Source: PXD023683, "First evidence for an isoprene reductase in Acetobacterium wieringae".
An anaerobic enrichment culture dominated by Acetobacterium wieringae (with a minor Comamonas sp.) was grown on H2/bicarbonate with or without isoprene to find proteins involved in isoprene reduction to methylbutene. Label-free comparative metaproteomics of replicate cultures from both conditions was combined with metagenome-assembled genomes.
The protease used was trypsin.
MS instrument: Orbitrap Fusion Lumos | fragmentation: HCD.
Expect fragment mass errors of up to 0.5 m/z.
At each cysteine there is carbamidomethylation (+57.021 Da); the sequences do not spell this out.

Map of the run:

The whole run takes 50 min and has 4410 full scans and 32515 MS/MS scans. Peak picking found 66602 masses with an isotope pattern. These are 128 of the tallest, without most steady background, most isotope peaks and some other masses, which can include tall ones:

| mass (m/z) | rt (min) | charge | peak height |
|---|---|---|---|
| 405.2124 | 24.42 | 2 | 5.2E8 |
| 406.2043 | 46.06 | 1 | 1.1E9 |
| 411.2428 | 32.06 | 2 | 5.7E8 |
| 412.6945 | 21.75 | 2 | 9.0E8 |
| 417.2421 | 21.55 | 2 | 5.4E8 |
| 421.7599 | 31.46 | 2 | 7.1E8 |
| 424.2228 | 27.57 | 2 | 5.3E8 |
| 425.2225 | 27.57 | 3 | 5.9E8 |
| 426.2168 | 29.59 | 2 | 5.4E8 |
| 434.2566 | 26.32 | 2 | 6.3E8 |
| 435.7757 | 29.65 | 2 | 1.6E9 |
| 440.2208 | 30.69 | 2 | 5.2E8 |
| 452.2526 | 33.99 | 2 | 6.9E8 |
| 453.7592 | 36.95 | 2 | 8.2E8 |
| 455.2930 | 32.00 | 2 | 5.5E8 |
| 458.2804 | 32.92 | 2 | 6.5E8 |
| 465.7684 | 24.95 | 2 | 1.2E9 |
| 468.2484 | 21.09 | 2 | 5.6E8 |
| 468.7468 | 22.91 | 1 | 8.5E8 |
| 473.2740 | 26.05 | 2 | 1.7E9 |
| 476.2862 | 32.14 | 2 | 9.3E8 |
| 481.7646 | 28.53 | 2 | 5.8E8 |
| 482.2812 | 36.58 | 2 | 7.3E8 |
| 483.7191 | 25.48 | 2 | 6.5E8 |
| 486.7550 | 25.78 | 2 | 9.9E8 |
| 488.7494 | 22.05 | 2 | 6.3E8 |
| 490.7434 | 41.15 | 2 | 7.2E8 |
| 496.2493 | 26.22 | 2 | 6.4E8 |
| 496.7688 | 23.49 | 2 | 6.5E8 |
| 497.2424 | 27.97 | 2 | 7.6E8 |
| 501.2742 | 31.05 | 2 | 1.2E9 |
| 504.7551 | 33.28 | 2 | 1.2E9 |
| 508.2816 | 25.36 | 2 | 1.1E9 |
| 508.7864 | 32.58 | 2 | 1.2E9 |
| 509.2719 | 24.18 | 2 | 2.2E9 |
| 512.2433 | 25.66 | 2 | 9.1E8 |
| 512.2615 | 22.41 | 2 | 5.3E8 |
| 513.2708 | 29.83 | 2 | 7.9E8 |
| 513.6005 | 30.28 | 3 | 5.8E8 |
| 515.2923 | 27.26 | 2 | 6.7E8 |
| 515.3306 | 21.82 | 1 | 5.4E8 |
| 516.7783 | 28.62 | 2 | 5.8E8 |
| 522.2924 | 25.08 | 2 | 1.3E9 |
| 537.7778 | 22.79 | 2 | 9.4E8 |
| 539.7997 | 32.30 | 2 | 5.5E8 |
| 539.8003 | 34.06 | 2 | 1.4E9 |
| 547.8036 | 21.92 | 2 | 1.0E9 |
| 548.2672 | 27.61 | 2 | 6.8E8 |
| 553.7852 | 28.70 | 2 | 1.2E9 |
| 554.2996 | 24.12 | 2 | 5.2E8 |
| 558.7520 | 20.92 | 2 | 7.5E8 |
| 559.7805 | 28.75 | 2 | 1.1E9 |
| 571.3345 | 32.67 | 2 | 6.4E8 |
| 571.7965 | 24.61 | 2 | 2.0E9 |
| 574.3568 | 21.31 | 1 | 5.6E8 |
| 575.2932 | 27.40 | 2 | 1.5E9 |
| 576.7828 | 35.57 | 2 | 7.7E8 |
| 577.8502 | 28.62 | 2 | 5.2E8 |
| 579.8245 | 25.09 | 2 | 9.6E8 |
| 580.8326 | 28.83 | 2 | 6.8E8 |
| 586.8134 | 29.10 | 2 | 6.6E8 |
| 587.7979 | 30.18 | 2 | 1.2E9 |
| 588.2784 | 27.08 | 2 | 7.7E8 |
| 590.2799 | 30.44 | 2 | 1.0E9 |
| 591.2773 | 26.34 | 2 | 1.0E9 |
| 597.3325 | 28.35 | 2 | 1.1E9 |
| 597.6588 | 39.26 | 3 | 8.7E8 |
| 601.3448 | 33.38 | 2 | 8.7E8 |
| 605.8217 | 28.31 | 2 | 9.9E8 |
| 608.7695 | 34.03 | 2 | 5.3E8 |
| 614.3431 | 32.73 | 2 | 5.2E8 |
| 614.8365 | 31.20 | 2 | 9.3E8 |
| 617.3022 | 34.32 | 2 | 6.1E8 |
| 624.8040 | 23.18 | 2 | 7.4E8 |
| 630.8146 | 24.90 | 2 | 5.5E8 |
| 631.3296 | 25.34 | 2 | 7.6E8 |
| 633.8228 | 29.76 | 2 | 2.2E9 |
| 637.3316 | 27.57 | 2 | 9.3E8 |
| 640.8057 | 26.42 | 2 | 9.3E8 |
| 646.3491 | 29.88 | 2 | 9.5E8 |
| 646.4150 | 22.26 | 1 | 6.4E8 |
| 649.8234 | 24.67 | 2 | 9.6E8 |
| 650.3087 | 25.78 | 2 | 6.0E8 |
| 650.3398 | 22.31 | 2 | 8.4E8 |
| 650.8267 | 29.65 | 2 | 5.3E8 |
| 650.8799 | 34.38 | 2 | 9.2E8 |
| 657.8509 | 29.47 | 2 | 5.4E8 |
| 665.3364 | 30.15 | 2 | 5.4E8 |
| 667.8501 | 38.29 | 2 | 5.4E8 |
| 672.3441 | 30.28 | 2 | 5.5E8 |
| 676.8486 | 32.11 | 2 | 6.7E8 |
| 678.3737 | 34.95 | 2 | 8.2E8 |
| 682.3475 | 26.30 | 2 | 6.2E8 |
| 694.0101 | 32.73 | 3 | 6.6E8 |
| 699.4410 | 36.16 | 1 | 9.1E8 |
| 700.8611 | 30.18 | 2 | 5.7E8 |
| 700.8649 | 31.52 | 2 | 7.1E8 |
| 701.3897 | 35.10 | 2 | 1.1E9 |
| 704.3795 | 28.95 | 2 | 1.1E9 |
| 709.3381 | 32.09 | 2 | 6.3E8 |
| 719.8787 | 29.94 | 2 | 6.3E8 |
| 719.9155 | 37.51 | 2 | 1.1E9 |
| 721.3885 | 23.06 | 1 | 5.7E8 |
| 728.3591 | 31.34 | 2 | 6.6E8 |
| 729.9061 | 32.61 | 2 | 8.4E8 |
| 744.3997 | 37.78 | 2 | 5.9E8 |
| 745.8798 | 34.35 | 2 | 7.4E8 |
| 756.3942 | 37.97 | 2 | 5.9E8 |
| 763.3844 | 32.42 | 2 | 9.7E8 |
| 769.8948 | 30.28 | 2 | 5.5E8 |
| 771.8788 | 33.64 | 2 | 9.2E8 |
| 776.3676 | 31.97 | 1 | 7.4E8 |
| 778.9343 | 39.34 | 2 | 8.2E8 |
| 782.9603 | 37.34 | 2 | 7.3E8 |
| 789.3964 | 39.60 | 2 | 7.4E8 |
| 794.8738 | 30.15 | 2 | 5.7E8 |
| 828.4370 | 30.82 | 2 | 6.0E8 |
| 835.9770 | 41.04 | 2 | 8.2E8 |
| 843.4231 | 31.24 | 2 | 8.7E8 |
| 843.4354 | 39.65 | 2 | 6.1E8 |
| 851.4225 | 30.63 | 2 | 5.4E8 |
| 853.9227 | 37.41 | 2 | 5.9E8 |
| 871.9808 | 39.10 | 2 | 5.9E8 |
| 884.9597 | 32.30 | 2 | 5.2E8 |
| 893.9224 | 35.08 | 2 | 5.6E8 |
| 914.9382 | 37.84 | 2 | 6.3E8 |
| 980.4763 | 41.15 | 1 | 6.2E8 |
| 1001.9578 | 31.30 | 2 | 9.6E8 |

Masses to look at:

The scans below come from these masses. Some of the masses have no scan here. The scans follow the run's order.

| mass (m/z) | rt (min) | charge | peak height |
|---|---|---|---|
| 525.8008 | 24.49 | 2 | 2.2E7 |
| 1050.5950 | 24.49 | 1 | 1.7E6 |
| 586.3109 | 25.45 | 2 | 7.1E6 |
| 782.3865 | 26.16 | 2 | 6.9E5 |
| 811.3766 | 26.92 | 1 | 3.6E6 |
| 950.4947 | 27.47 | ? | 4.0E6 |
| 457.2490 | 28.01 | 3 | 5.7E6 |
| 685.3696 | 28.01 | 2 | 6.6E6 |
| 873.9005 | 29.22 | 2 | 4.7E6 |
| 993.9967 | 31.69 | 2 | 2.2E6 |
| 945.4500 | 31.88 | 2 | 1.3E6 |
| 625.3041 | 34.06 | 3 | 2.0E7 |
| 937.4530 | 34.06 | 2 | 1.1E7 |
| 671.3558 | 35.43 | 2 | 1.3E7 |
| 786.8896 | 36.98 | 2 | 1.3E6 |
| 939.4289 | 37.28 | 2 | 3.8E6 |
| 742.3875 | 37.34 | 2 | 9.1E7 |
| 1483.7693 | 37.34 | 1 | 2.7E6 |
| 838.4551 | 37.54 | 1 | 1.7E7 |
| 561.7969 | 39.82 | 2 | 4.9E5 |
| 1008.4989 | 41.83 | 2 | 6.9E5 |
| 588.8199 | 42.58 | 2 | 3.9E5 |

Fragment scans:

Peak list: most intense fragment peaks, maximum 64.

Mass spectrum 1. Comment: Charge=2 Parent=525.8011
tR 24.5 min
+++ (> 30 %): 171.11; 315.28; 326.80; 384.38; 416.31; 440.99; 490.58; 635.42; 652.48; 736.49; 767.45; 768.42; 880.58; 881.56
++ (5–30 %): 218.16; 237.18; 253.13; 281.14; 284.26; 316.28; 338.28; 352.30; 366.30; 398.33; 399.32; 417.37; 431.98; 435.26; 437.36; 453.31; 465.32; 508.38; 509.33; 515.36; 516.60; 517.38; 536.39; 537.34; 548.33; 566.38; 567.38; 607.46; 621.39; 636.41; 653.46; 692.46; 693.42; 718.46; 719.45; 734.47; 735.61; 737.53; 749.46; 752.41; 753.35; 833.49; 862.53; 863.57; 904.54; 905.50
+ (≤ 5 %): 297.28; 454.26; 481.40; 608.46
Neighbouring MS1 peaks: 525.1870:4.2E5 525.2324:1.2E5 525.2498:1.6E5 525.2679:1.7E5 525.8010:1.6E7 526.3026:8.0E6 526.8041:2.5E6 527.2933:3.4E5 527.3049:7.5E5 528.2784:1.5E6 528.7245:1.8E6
Fragment matches:
ion	m/z
y2	218.16
y3	315.28
y4	416.31
y5	515.36
y6	652.48
y6^2	326.80
y7	767.45
y7^2	384.38
y8	880.58
y8^2	440.99
y9^2	490.58
b2	171.11
b3	284.26
b5	536.39
b6	635.42
b7	736.49
b8	833.49
b9	904.54
y3-H2O	297.28
y4-H2O	398.33
y7-H2O	749.46
y8-H2O	862.53
y8-H2O^2	431.98
b7-H2O	718.46
a5	508.38
a6	607.46
y4 isotope	417.37
b5 isotope	537.34
b6 isotope	636.41
y6 isotope	653.46
b7 isotope	737.53
y7 isotope	768.42
y8 isotope	881.56
b9 isotope	905.50
Likeliest peptide: AVIDHVTPAK [99%]

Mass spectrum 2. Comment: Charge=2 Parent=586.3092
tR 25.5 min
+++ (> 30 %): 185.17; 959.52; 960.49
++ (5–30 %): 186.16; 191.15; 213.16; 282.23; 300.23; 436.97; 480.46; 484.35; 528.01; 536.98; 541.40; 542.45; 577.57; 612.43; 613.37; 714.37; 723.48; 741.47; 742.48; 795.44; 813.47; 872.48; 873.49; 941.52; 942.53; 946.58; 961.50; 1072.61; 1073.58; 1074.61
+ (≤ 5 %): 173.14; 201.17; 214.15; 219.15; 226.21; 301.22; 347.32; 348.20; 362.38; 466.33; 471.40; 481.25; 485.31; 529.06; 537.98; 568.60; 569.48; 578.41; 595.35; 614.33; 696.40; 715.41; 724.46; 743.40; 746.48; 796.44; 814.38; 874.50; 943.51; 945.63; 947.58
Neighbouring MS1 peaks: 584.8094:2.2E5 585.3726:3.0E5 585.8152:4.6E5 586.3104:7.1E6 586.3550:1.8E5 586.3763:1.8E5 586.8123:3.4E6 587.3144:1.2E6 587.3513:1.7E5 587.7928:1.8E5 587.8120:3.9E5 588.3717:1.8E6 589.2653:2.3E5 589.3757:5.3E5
Fragment matches:
ion	m/z
y3	347.32
y4	484.35
y5	541.40
y6	612.43
y7	741.47
y8	872.48
y9	959.52
y9^2	480.46
y10	1072.61
y10^2	536.98
b2	213.16
b3	300.23
y4-H2O	466.33
y6-NH3	595.35
y7-H2O	723.48
y9-H2O	941.52
b3-H2O	282.23
a2	185.17
y7 isotope	742.48
y8 isotope	873.49
y9 isotope	960.49
y10 isotope	1073.58
Likeliest peptide: VLSMEAGHTVK [99%]

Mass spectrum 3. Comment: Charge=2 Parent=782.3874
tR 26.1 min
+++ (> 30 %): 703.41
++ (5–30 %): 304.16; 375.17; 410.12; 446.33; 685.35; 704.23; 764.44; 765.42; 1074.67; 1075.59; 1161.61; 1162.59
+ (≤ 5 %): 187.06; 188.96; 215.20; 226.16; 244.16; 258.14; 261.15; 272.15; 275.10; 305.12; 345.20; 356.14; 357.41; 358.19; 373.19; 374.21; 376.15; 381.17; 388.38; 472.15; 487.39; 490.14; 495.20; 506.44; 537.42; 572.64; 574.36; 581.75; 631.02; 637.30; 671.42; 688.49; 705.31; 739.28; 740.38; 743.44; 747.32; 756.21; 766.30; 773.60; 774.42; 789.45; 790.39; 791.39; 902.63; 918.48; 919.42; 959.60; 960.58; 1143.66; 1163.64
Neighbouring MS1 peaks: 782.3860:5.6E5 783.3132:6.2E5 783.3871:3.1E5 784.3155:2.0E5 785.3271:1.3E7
Fragment matches:
ion	m/z
y3	388.38
y5	574.36
y6	688.49
y7	789.45
y9	959.60
y10	1074.67
y11	1161.61
b3	304.16
b5	490.14
y6-NH3	671.42
y11-H2O	1143.66
b5-H2O	472.15
a4	375.17
precursor-H2O^2	773.60
y10 isotope	1075.59
y11 isotope	1162.59
Likeliest peptide: MGDVSN(deam)GITNGEIKK [70%] or MGDVSNGITN(deam)GEIKK [25%]

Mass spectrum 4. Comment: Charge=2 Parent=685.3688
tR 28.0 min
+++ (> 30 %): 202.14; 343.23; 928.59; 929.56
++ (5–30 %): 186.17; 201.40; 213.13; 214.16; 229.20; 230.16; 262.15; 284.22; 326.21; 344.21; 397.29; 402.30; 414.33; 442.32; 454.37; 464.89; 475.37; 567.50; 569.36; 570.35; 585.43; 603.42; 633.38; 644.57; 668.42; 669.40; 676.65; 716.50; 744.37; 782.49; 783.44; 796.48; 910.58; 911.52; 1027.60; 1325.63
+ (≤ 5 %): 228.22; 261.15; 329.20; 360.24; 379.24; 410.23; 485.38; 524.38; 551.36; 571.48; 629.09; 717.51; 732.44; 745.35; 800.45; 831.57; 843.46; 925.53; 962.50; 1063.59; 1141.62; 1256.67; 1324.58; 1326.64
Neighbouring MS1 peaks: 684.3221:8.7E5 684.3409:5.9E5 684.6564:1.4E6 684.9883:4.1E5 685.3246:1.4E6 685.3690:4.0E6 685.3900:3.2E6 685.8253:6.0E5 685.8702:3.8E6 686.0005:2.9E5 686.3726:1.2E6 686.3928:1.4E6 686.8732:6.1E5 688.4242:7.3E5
Fragment matches:
ion	m/z
y2	261.15
y3	360.24
y4	475.37
y5	603.42
y6	716.50
y7	831.57
y8	928.59
y8^2	464.89
y9	1027.60
y10	1141.62
y11	1256.67
y11^2	629.09
b2	229.20
b3	343.23
b4	442.32
y5-H2O	585.43
y8-H2O	910.58
y8-NH3	911.52
b3-NH3	326.21
a4	414.33
y6 isotope	717.51
y8 isotope	929.56
Likeliest peptide: IDNVPDIKDVNK [99%]

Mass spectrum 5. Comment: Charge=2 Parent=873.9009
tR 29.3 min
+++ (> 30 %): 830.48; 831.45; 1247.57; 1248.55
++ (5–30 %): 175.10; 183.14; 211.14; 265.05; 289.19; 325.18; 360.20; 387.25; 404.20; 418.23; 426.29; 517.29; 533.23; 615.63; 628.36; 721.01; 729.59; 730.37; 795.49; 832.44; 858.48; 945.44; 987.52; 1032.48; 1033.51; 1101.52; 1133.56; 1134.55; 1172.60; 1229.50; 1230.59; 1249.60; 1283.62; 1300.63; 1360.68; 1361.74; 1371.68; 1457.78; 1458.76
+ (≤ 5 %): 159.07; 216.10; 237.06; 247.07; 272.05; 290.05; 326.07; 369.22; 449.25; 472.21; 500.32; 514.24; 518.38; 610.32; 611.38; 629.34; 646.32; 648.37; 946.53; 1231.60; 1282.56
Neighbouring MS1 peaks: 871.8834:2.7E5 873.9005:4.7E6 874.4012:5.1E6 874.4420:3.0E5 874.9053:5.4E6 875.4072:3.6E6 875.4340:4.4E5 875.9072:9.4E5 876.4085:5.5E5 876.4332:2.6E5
Fragment matches:
ion	m/z
y1	175.10
y4	418.23
y5	517.29
y6	646.32
y8	830.48
y9	945.44
y10	1032.48
y11	1133.56
y12	1247.57
y13	1360.68
y14^2	729.59
b2	159.07
b4	387.25
b11	1101.52
y6-H2O	628.36
y12-H2O	1229.50
b3-H2O	272.05
b4-H2O	369.22
a5	472.21
y14 or b15	1457.78
y5 isotope	518.38
y8 isotope	831.45
y9 isotope	946.53
y10 isotope	1033.51
y11 isotope	1134.55
y12 isotope	1248.55
y13 isotope	1361.74
Likeliest peptide: TGMPINTSDPSEVGADR [99%]

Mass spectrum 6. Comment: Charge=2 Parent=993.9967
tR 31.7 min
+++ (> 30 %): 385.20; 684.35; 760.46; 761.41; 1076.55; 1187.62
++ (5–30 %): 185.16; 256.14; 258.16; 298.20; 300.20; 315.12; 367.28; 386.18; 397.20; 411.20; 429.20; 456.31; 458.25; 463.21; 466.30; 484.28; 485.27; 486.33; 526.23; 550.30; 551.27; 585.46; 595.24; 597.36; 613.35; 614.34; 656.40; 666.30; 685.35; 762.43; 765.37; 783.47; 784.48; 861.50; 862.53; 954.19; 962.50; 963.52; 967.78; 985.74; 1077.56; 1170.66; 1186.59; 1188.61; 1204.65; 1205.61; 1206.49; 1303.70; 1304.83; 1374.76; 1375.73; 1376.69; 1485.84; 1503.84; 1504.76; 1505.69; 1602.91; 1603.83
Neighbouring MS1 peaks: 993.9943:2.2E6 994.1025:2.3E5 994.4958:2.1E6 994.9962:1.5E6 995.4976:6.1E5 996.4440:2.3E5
Fragment matches:
ion	m/z
y4	463.21
y5	550.30
y7	760.46
y8	861.50
y9	962.50
y10	1076.55
y11	1204.65
y12	1303.70
y13	1374.76
y14	1503.84
y15	1602.91
b2	185.16
b3	256.14
b4	385.20
b5	484.28
b6	613.35
b7	684.35
b8	783.47
y2-NH3	258.16
y11-H2O	1186.59
y11-NH3	1187.62
b4-H2O	367.28
b5-H2O	466.30
b6-H2O	595.24
b7-H2O	666.30
b8-H2O	765.37
a5	456.31
a7	656.40
b4 isotope	386.18
b5 isotope	485.27
y5 isotope	551.27
b7 isotope	685.35
y7 isotope	761.41
b8 isotope	784.48
y8 isotope	862.53
y9 isotope	963.52
y10 isotope	1077.56
y11-NH3 isotope	1188.61
y11 isotope	1205.61
y12 isotope	1304.83
y13 isotope	1375.73
y14 isotope	1504.76
y15 isotope	1603.83
Likeliest peptide: SPAEVEAVQNTTPLSGMQK [99%]

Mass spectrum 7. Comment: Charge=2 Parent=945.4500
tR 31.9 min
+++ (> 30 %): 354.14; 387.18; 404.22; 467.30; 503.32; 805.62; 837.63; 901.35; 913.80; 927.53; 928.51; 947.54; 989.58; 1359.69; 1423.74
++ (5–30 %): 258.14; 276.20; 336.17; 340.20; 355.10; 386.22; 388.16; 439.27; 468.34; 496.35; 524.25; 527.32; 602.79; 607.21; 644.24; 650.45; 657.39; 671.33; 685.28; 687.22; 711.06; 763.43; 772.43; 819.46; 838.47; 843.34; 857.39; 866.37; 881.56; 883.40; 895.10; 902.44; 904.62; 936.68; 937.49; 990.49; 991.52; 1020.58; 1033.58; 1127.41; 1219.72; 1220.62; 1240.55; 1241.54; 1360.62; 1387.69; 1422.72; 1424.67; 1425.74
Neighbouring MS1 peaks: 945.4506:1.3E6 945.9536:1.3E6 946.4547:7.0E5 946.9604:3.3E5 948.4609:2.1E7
Fragment matches:
ion	m/z
y2	276.20
y3	404.22
y4	503.32
y5	650.45
y6	763.43
y8	989.58
y10	1219.72
y12	1423.74
y14^2	837.63
y15^2	895.10
b3	354.14
b4	467.30
b5	524.25
b6	671.33
b7	772.43
b8	901.35
b10	1127.41
b11	1240.55
b12	1387.69
y2-H2O	258.14
y3-H2O	386.22
y3-NH3	387.18
b3-H2O	336.17
b8-H2O	883.40
a4	439.27
a5	496.35
precursor-H2O^2	936.68
b3 isotope	355.10
b8 isotope	902.44
y8 isotope	990.49
y10 isotope	1220.62
b11 isotope	1241.54
y12 isotope	1424.67
Likeliest peptide: TDHLGM(ox)TEPELFVQEK [99%]

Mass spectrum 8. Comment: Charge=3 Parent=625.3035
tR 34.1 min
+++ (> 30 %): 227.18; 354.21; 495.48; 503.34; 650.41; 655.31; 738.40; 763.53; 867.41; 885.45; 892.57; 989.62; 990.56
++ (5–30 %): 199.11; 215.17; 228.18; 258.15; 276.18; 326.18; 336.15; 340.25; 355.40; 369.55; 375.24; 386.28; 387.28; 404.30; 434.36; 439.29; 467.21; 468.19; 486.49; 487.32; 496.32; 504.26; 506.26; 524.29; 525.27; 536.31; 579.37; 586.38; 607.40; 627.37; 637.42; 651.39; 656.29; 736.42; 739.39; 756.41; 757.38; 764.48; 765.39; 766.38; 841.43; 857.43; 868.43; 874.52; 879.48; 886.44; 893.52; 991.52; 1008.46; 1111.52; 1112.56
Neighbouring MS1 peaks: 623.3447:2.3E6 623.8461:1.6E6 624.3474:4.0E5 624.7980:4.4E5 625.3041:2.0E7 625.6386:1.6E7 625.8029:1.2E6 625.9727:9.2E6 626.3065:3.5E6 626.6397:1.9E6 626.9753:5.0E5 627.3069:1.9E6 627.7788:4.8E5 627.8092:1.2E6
Compared with scan 7, the neutral mass is about 16.00 Da lighter. Recurring here: scan 7's b4, b5, y2, y3, y4, y5, y6 and y8. Shifted by that mass: that scan's b6 to 655.31, b7 to 756.41, b8 to 885.45, b10 to 1111.52.
Fragment matches:
ion	m/z
y2	276.18
y3	404.30
y4	503.34
y5	650.41
y6	763.53
y7	892.57
y8	989.62
y8^2	495.48
b3	354.21
b4	467.21
b5	524.29
b6	655.31
b7	756.41
b8	885.45
b10	1111.52
y2-H2O	258.15
y3-H2O	386.28
y3-NH3	387.28
y7-H2O	874.52
y8-H2O^2	486.49
b2-H2O	199.11
b3-H2O	336.15
b5-H2O	506.26
b6-H2O	637.42
b7-H2O	738.40
b8-H2O	867.41
b8-H2O^2	434.36
a3	326.18
a4	439.29
a6	627.37
b3 isotope	355.40
b4 isotope	468.19
y4 isotope	504.26
b5 isotope	525.27
y5 isotope	651.39
b6 isotope	656.29
b7-H2O isotope	739.39
b7 isotope	757.38
y6 isotope	764.48
b8-H2O isotope	868.43
b8 isotope	886.44
y7 isotope	893.52
y8 isotope	990.56
b10 isotope	1112.56
Likeliest peptide: TDHLGMTEPELFVQEK [99%]

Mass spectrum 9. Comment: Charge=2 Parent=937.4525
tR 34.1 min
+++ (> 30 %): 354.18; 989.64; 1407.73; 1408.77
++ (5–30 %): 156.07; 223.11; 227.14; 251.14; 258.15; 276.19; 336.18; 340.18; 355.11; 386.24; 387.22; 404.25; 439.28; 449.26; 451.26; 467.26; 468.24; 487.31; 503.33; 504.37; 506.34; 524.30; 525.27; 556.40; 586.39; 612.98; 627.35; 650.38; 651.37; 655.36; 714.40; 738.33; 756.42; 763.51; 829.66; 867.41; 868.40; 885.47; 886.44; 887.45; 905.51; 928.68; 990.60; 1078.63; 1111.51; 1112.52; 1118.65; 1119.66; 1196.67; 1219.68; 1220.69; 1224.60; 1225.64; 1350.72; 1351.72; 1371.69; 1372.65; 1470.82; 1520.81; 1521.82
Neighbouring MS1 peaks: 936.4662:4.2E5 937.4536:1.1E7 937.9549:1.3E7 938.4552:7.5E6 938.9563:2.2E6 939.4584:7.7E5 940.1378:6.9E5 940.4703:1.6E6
Same neutral mass as scan 8, in a different charge state and at about the same time. Shared peaks include scan 8's b8, b10, y2, y3, y4, y5, y6 and y8.
Fragment matches:
ion	m/z
y2	276.19
y3	404.25
y4	503.33
y5	650.38
y6	763.51
y8	989.64
y9	1118.65
y10	1219.68
y11	1350.72
y12	1407.73
y13	1520.81
y14^2	829.66
b3	354.18
b4	467.26
b5	524.30
b6	655.36
b7	756.42
b8	885.47
b10	1111.51
b10^2	556.40
b11	1224.60
b11^2	612.98
b12	1371.69
b13	1470.82
y2-H2O	258.15
y3-H2O	386.24
y3-NH3	387.22
b3-H2O	336.18
b4-H2O	449.26
b5-H2O	506.34
b7-H2O	738.33
b8-H2O	867.41
a4	439.28
a6	627.35
a11	1196.67
precursor-H2O^2	928.68
b3 isotope	355.11
b4 isotope	468.24
y4 isotope	504.37
b5 isotope	525.27
y5 isotope	651.37
b8 isotope	886.44
y8 isotope	990.60
b10 isotope	1112.52
y9 isotope	1119.66
y10 isotope	1220.69
b11 isotope	1225.64
y11 isotope	1351.72
b12 isotope	1372.65
y12 isotope	1408.77
y13 isotope	1521.82
Likeliest peptide: TDHLGMTEPELFVQEK [99%]

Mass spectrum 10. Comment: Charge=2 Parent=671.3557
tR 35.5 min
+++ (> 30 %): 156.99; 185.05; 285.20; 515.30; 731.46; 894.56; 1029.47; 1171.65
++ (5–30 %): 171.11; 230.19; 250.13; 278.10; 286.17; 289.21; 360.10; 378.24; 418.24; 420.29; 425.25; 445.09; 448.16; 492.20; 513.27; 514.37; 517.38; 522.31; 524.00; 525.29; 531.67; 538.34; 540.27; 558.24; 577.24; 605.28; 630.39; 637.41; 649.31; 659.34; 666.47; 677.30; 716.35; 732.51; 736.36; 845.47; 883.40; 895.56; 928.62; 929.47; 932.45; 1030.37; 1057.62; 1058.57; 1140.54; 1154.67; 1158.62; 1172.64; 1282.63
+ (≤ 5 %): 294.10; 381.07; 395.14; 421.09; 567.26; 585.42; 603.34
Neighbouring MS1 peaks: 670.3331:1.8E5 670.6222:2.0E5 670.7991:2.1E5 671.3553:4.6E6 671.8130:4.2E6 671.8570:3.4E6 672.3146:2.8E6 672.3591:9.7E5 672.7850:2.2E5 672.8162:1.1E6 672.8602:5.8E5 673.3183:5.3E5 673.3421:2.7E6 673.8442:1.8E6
Fragment matches:
ion	m/z
y3	289.21
y4	418.24
y5	517.38
y6	630.39
y7	731.46
y8	894.56
y9	1057.62
y10	1171.65
b2	171.11
b3	285.20
b4	448.16
y10-NH3	1154.67
a4	420.29
y7 isotope	732.51
y8 isotope	895.56
y9 isotope	1058.57
y10 isotope	1172.64
Likeliest peptide: AVNYYTLVEAAK [99%]

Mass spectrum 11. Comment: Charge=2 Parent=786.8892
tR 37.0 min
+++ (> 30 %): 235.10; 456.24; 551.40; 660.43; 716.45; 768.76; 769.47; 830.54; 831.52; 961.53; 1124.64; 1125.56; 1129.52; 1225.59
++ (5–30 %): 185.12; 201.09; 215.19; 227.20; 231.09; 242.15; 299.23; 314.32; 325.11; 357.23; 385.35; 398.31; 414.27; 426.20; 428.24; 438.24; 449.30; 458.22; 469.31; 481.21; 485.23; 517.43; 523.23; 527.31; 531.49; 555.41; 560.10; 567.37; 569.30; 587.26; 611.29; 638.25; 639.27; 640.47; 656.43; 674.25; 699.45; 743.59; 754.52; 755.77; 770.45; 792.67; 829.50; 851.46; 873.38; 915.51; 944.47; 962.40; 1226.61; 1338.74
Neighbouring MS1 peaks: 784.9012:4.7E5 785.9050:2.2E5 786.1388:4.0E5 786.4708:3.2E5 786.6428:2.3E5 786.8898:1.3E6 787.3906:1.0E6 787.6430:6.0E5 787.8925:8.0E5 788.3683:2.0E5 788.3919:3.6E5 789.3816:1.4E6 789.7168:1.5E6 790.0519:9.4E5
Fragment matches:
ion	m/z
y5	660.43
y7	830.54
y8	961.53
y8^2	481.21
y9	1124.64
y10	1225.59
y11	1338.74
b2	235.10
b4	449.30
y8-NH3	944.47
y7 isotope	831.52
y8 isotope	962.40
y9 isotope	1125.56
y10 isotope	1226.61
Likeliest peptide: YALTYMGLNEIER [99%]

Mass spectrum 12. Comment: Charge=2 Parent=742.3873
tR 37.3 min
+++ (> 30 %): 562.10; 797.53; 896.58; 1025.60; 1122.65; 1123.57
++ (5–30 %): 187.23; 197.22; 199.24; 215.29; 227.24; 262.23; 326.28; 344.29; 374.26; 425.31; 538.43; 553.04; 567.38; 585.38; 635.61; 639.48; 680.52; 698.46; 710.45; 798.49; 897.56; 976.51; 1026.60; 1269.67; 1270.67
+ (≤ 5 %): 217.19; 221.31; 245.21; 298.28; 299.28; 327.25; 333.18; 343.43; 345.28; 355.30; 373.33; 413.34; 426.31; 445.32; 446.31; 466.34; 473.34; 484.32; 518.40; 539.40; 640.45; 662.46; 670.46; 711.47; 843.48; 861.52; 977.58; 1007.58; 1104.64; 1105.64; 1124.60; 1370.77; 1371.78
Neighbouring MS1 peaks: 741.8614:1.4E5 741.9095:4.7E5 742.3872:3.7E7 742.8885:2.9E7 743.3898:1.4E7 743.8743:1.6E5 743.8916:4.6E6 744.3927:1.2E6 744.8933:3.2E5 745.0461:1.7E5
Fragment matches:
ion	m/z
y2	262.23
y3	425.31
y4	538.43
y5	639.48
y6	710.45
y7	797.53
y8	896.58
y9	1025.60
y10	1122.65
y10^2	562.10
y11	1269.67
y11^2	635.61
y12	1370.77
b2	215.29
y2-NH3	245.21
y9-H2O	1007.58
y10-H2O	1104.64
b2-H2O	197.22
b3-H2O	344.29
b6-NH3	670.46
a2	187.23
y3 isotope	426.31
y4 isotope	539.40
y5 isotope	640.45
y6 isotope	711.47
y7 isotope	798.49
y8 isotope	897.56
y9 isotope	1026.60
y10 isotope	1123.57
y11 isotope	1270.67
y12 isotope	1371.78
Likeliest peptide: LTFPEVSATLYDK [99%]

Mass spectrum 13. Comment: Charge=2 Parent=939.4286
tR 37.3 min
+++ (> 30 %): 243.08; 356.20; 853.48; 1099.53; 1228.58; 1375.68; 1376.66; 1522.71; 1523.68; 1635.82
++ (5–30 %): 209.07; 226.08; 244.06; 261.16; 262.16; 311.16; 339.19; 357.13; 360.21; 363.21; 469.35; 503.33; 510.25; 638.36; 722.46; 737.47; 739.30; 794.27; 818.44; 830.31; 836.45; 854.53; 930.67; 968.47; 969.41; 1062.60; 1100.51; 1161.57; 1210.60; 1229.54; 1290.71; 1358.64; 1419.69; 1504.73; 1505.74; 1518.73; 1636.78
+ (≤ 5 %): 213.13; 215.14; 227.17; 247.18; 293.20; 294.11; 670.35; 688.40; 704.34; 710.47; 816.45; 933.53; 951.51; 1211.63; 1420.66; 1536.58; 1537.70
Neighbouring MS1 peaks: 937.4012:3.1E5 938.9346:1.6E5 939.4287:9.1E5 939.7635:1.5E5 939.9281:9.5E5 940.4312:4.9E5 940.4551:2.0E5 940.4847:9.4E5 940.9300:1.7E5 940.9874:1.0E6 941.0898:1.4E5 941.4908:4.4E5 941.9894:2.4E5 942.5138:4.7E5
Fragment matches:
ion	m/z
y2	262.16
y3	363.21
y4	510.25
y5	638.36
y6	739.30
y7	853.48
y8	968.47
y9	1099.53
y10	1228.58
y11	1375.68
y11^2	688.40
y12	1522.71
y13	1635.82
y13^2	818.44
b2	243.08
b3	356.20
b4	503.33
y6-NH3	722.46
y7-NH3	836.45
y8-NH3	951.51
y10-H2O	1210.60
y11-NH3	1358.64
y12-H2O	1504.73
y12-NH3	1505.74
b2-NH3	226.08
b3-NH3	339.19
a2	215.14
precursor-H2O^2	930.67
b3 isotope	357.13
y7 isotope	854.53
y8 isotope	969.41
y9 isotope	1100.51
y10 isotope	1229.54
y11 isotope	1376.66
y12 isotope	1523.68
y13 isotope	1636.78
Likeliest peptide: NQIFFEMDNTQFTSR [99%]

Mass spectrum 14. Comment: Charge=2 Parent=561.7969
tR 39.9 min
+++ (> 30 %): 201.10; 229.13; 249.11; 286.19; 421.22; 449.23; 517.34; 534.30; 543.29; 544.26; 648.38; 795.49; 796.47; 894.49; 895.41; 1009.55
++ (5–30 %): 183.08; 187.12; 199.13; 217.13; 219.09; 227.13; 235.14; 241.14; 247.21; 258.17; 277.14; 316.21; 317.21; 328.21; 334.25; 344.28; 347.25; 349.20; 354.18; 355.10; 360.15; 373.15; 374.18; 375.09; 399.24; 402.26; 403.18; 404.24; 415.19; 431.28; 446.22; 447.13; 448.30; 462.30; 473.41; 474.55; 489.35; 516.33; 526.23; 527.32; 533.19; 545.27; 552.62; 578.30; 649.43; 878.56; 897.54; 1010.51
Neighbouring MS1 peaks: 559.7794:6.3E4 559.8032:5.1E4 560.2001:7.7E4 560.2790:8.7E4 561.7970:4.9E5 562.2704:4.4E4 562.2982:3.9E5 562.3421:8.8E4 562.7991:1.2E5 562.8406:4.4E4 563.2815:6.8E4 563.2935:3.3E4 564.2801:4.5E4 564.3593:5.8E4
Fragment matches:
ion	m/z
y3	349.20
y4	462.30
y6	648.38
y7	795.49
y8	894.49
y9	1009.55
b2	229.13
b3	328.21
a2	201.10
y6 isotope	649.43
y7 isotope	796.47
y9 isotope	1010.51
Likeliest peptide: LDVFADLMAK [98%]

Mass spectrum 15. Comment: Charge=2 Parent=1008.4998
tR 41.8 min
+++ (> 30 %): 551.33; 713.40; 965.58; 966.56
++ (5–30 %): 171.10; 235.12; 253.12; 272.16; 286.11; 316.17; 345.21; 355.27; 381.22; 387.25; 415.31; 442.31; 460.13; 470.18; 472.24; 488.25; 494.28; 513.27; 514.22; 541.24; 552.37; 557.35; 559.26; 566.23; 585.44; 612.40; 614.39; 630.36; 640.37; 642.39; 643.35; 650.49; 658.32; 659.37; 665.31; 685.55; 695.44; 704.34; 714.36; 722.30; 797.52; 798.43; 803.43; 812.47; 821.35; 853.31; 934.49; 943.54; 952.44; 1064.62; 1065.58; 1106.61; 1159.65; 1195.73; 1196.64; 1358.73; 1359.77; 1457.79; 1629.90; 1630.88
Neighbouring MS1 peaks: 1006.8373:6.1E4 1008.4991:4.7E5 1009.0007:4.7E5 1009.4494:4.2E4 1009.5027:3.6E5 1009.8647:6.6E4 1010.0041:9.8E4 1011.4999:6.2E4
Fragment matches: no assignments
Likeliest peptide: not identified

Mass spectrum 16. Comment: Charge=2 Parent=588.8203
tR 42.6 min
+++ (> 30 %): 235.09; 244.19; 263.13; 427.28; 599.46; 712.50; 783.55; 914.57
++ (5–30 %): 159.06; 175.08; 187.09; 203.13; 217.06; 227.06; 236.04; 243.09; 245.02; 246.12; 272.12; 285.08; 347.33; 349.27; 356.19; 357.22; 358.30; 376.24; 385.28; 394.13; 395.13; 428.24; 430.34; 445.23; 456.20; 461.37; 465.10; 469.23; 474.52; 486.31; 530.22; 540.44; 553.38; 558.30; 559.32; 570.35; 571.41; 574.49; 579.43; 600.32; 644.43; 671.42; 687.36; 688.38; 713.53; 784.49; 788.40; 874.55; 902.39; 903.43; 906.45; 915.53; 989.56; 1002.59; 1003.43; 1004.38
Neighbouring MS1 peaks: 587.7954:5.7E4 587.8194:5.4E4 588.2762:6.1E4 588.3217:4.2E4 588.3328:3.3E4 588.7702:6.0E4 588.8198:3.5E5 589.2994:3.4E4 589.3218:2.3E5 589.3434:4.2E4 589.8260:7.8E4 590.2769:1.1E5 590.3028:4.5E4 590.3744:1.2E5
Fragment matches:
ion	m/z
y2	244.19
y3	357.22
y4	486.31
y5	599.46
y6	712.50
y7	783.55
y8	914.57
b2	263.13
b3	394.13
b4	465.10
y2-NH3	227.06
b3-H2O	376.24
a2	235.09
a9	1002.59
b3 isotope	395.13
y5 isotope	600.32
y6 isotope	713.53
y7 isotope	784.49
Likeliest peptide: DFMAILEIPK [99%]

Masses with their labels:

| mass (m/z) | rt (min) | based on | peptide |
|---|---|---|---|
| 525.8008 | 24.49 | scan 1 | AVIDHVTPAK |
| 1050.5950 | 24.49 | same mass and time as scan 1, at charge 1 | AVIDHVTPAK |
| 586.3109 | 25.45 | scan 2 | VLSMEAGHTVK |
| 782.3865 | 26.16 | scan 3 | MGDVSN(deam)GITNGEIKK (site uncertain) |
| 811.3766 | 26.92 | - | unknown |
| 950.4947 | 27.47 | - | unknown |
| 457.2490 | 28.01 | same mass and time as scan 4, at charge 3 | IDNVPDIKDVNK |
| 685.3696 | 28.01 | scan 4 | IDNVPDIKDVNK |
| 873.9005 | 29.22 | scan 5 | TGMPINTSDPSEVGADR |
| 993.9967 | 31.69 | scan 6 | SPAEVEAVQNTTPLSGMQK |
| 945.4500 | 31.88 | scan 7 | TDHLGM(ox)TEPELFVQEK |
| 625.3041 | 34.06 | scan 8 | TDHLGMTEPELFVQEK |
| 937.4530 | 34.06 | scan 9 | TDHLGMTEPELFVQEK |
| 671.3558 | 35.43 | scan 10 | AVNYYTLVEAAK |
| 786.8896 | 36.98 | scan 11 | YALTYMGLNEIER |
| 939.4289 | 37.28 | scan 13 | NQIFFEMDNTQFTSR |
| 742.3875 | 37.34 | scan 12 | LTFPEVSATLYDK |
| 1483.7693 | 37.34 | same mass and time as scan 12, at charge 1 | LTFPEVSATLYDK |
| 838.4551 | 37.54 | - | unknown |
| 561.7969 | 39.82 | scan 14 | LDVFADLMAK |
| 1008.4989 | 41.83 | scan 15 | unknown |
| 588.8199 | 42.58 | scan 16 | DFMAILEIPK |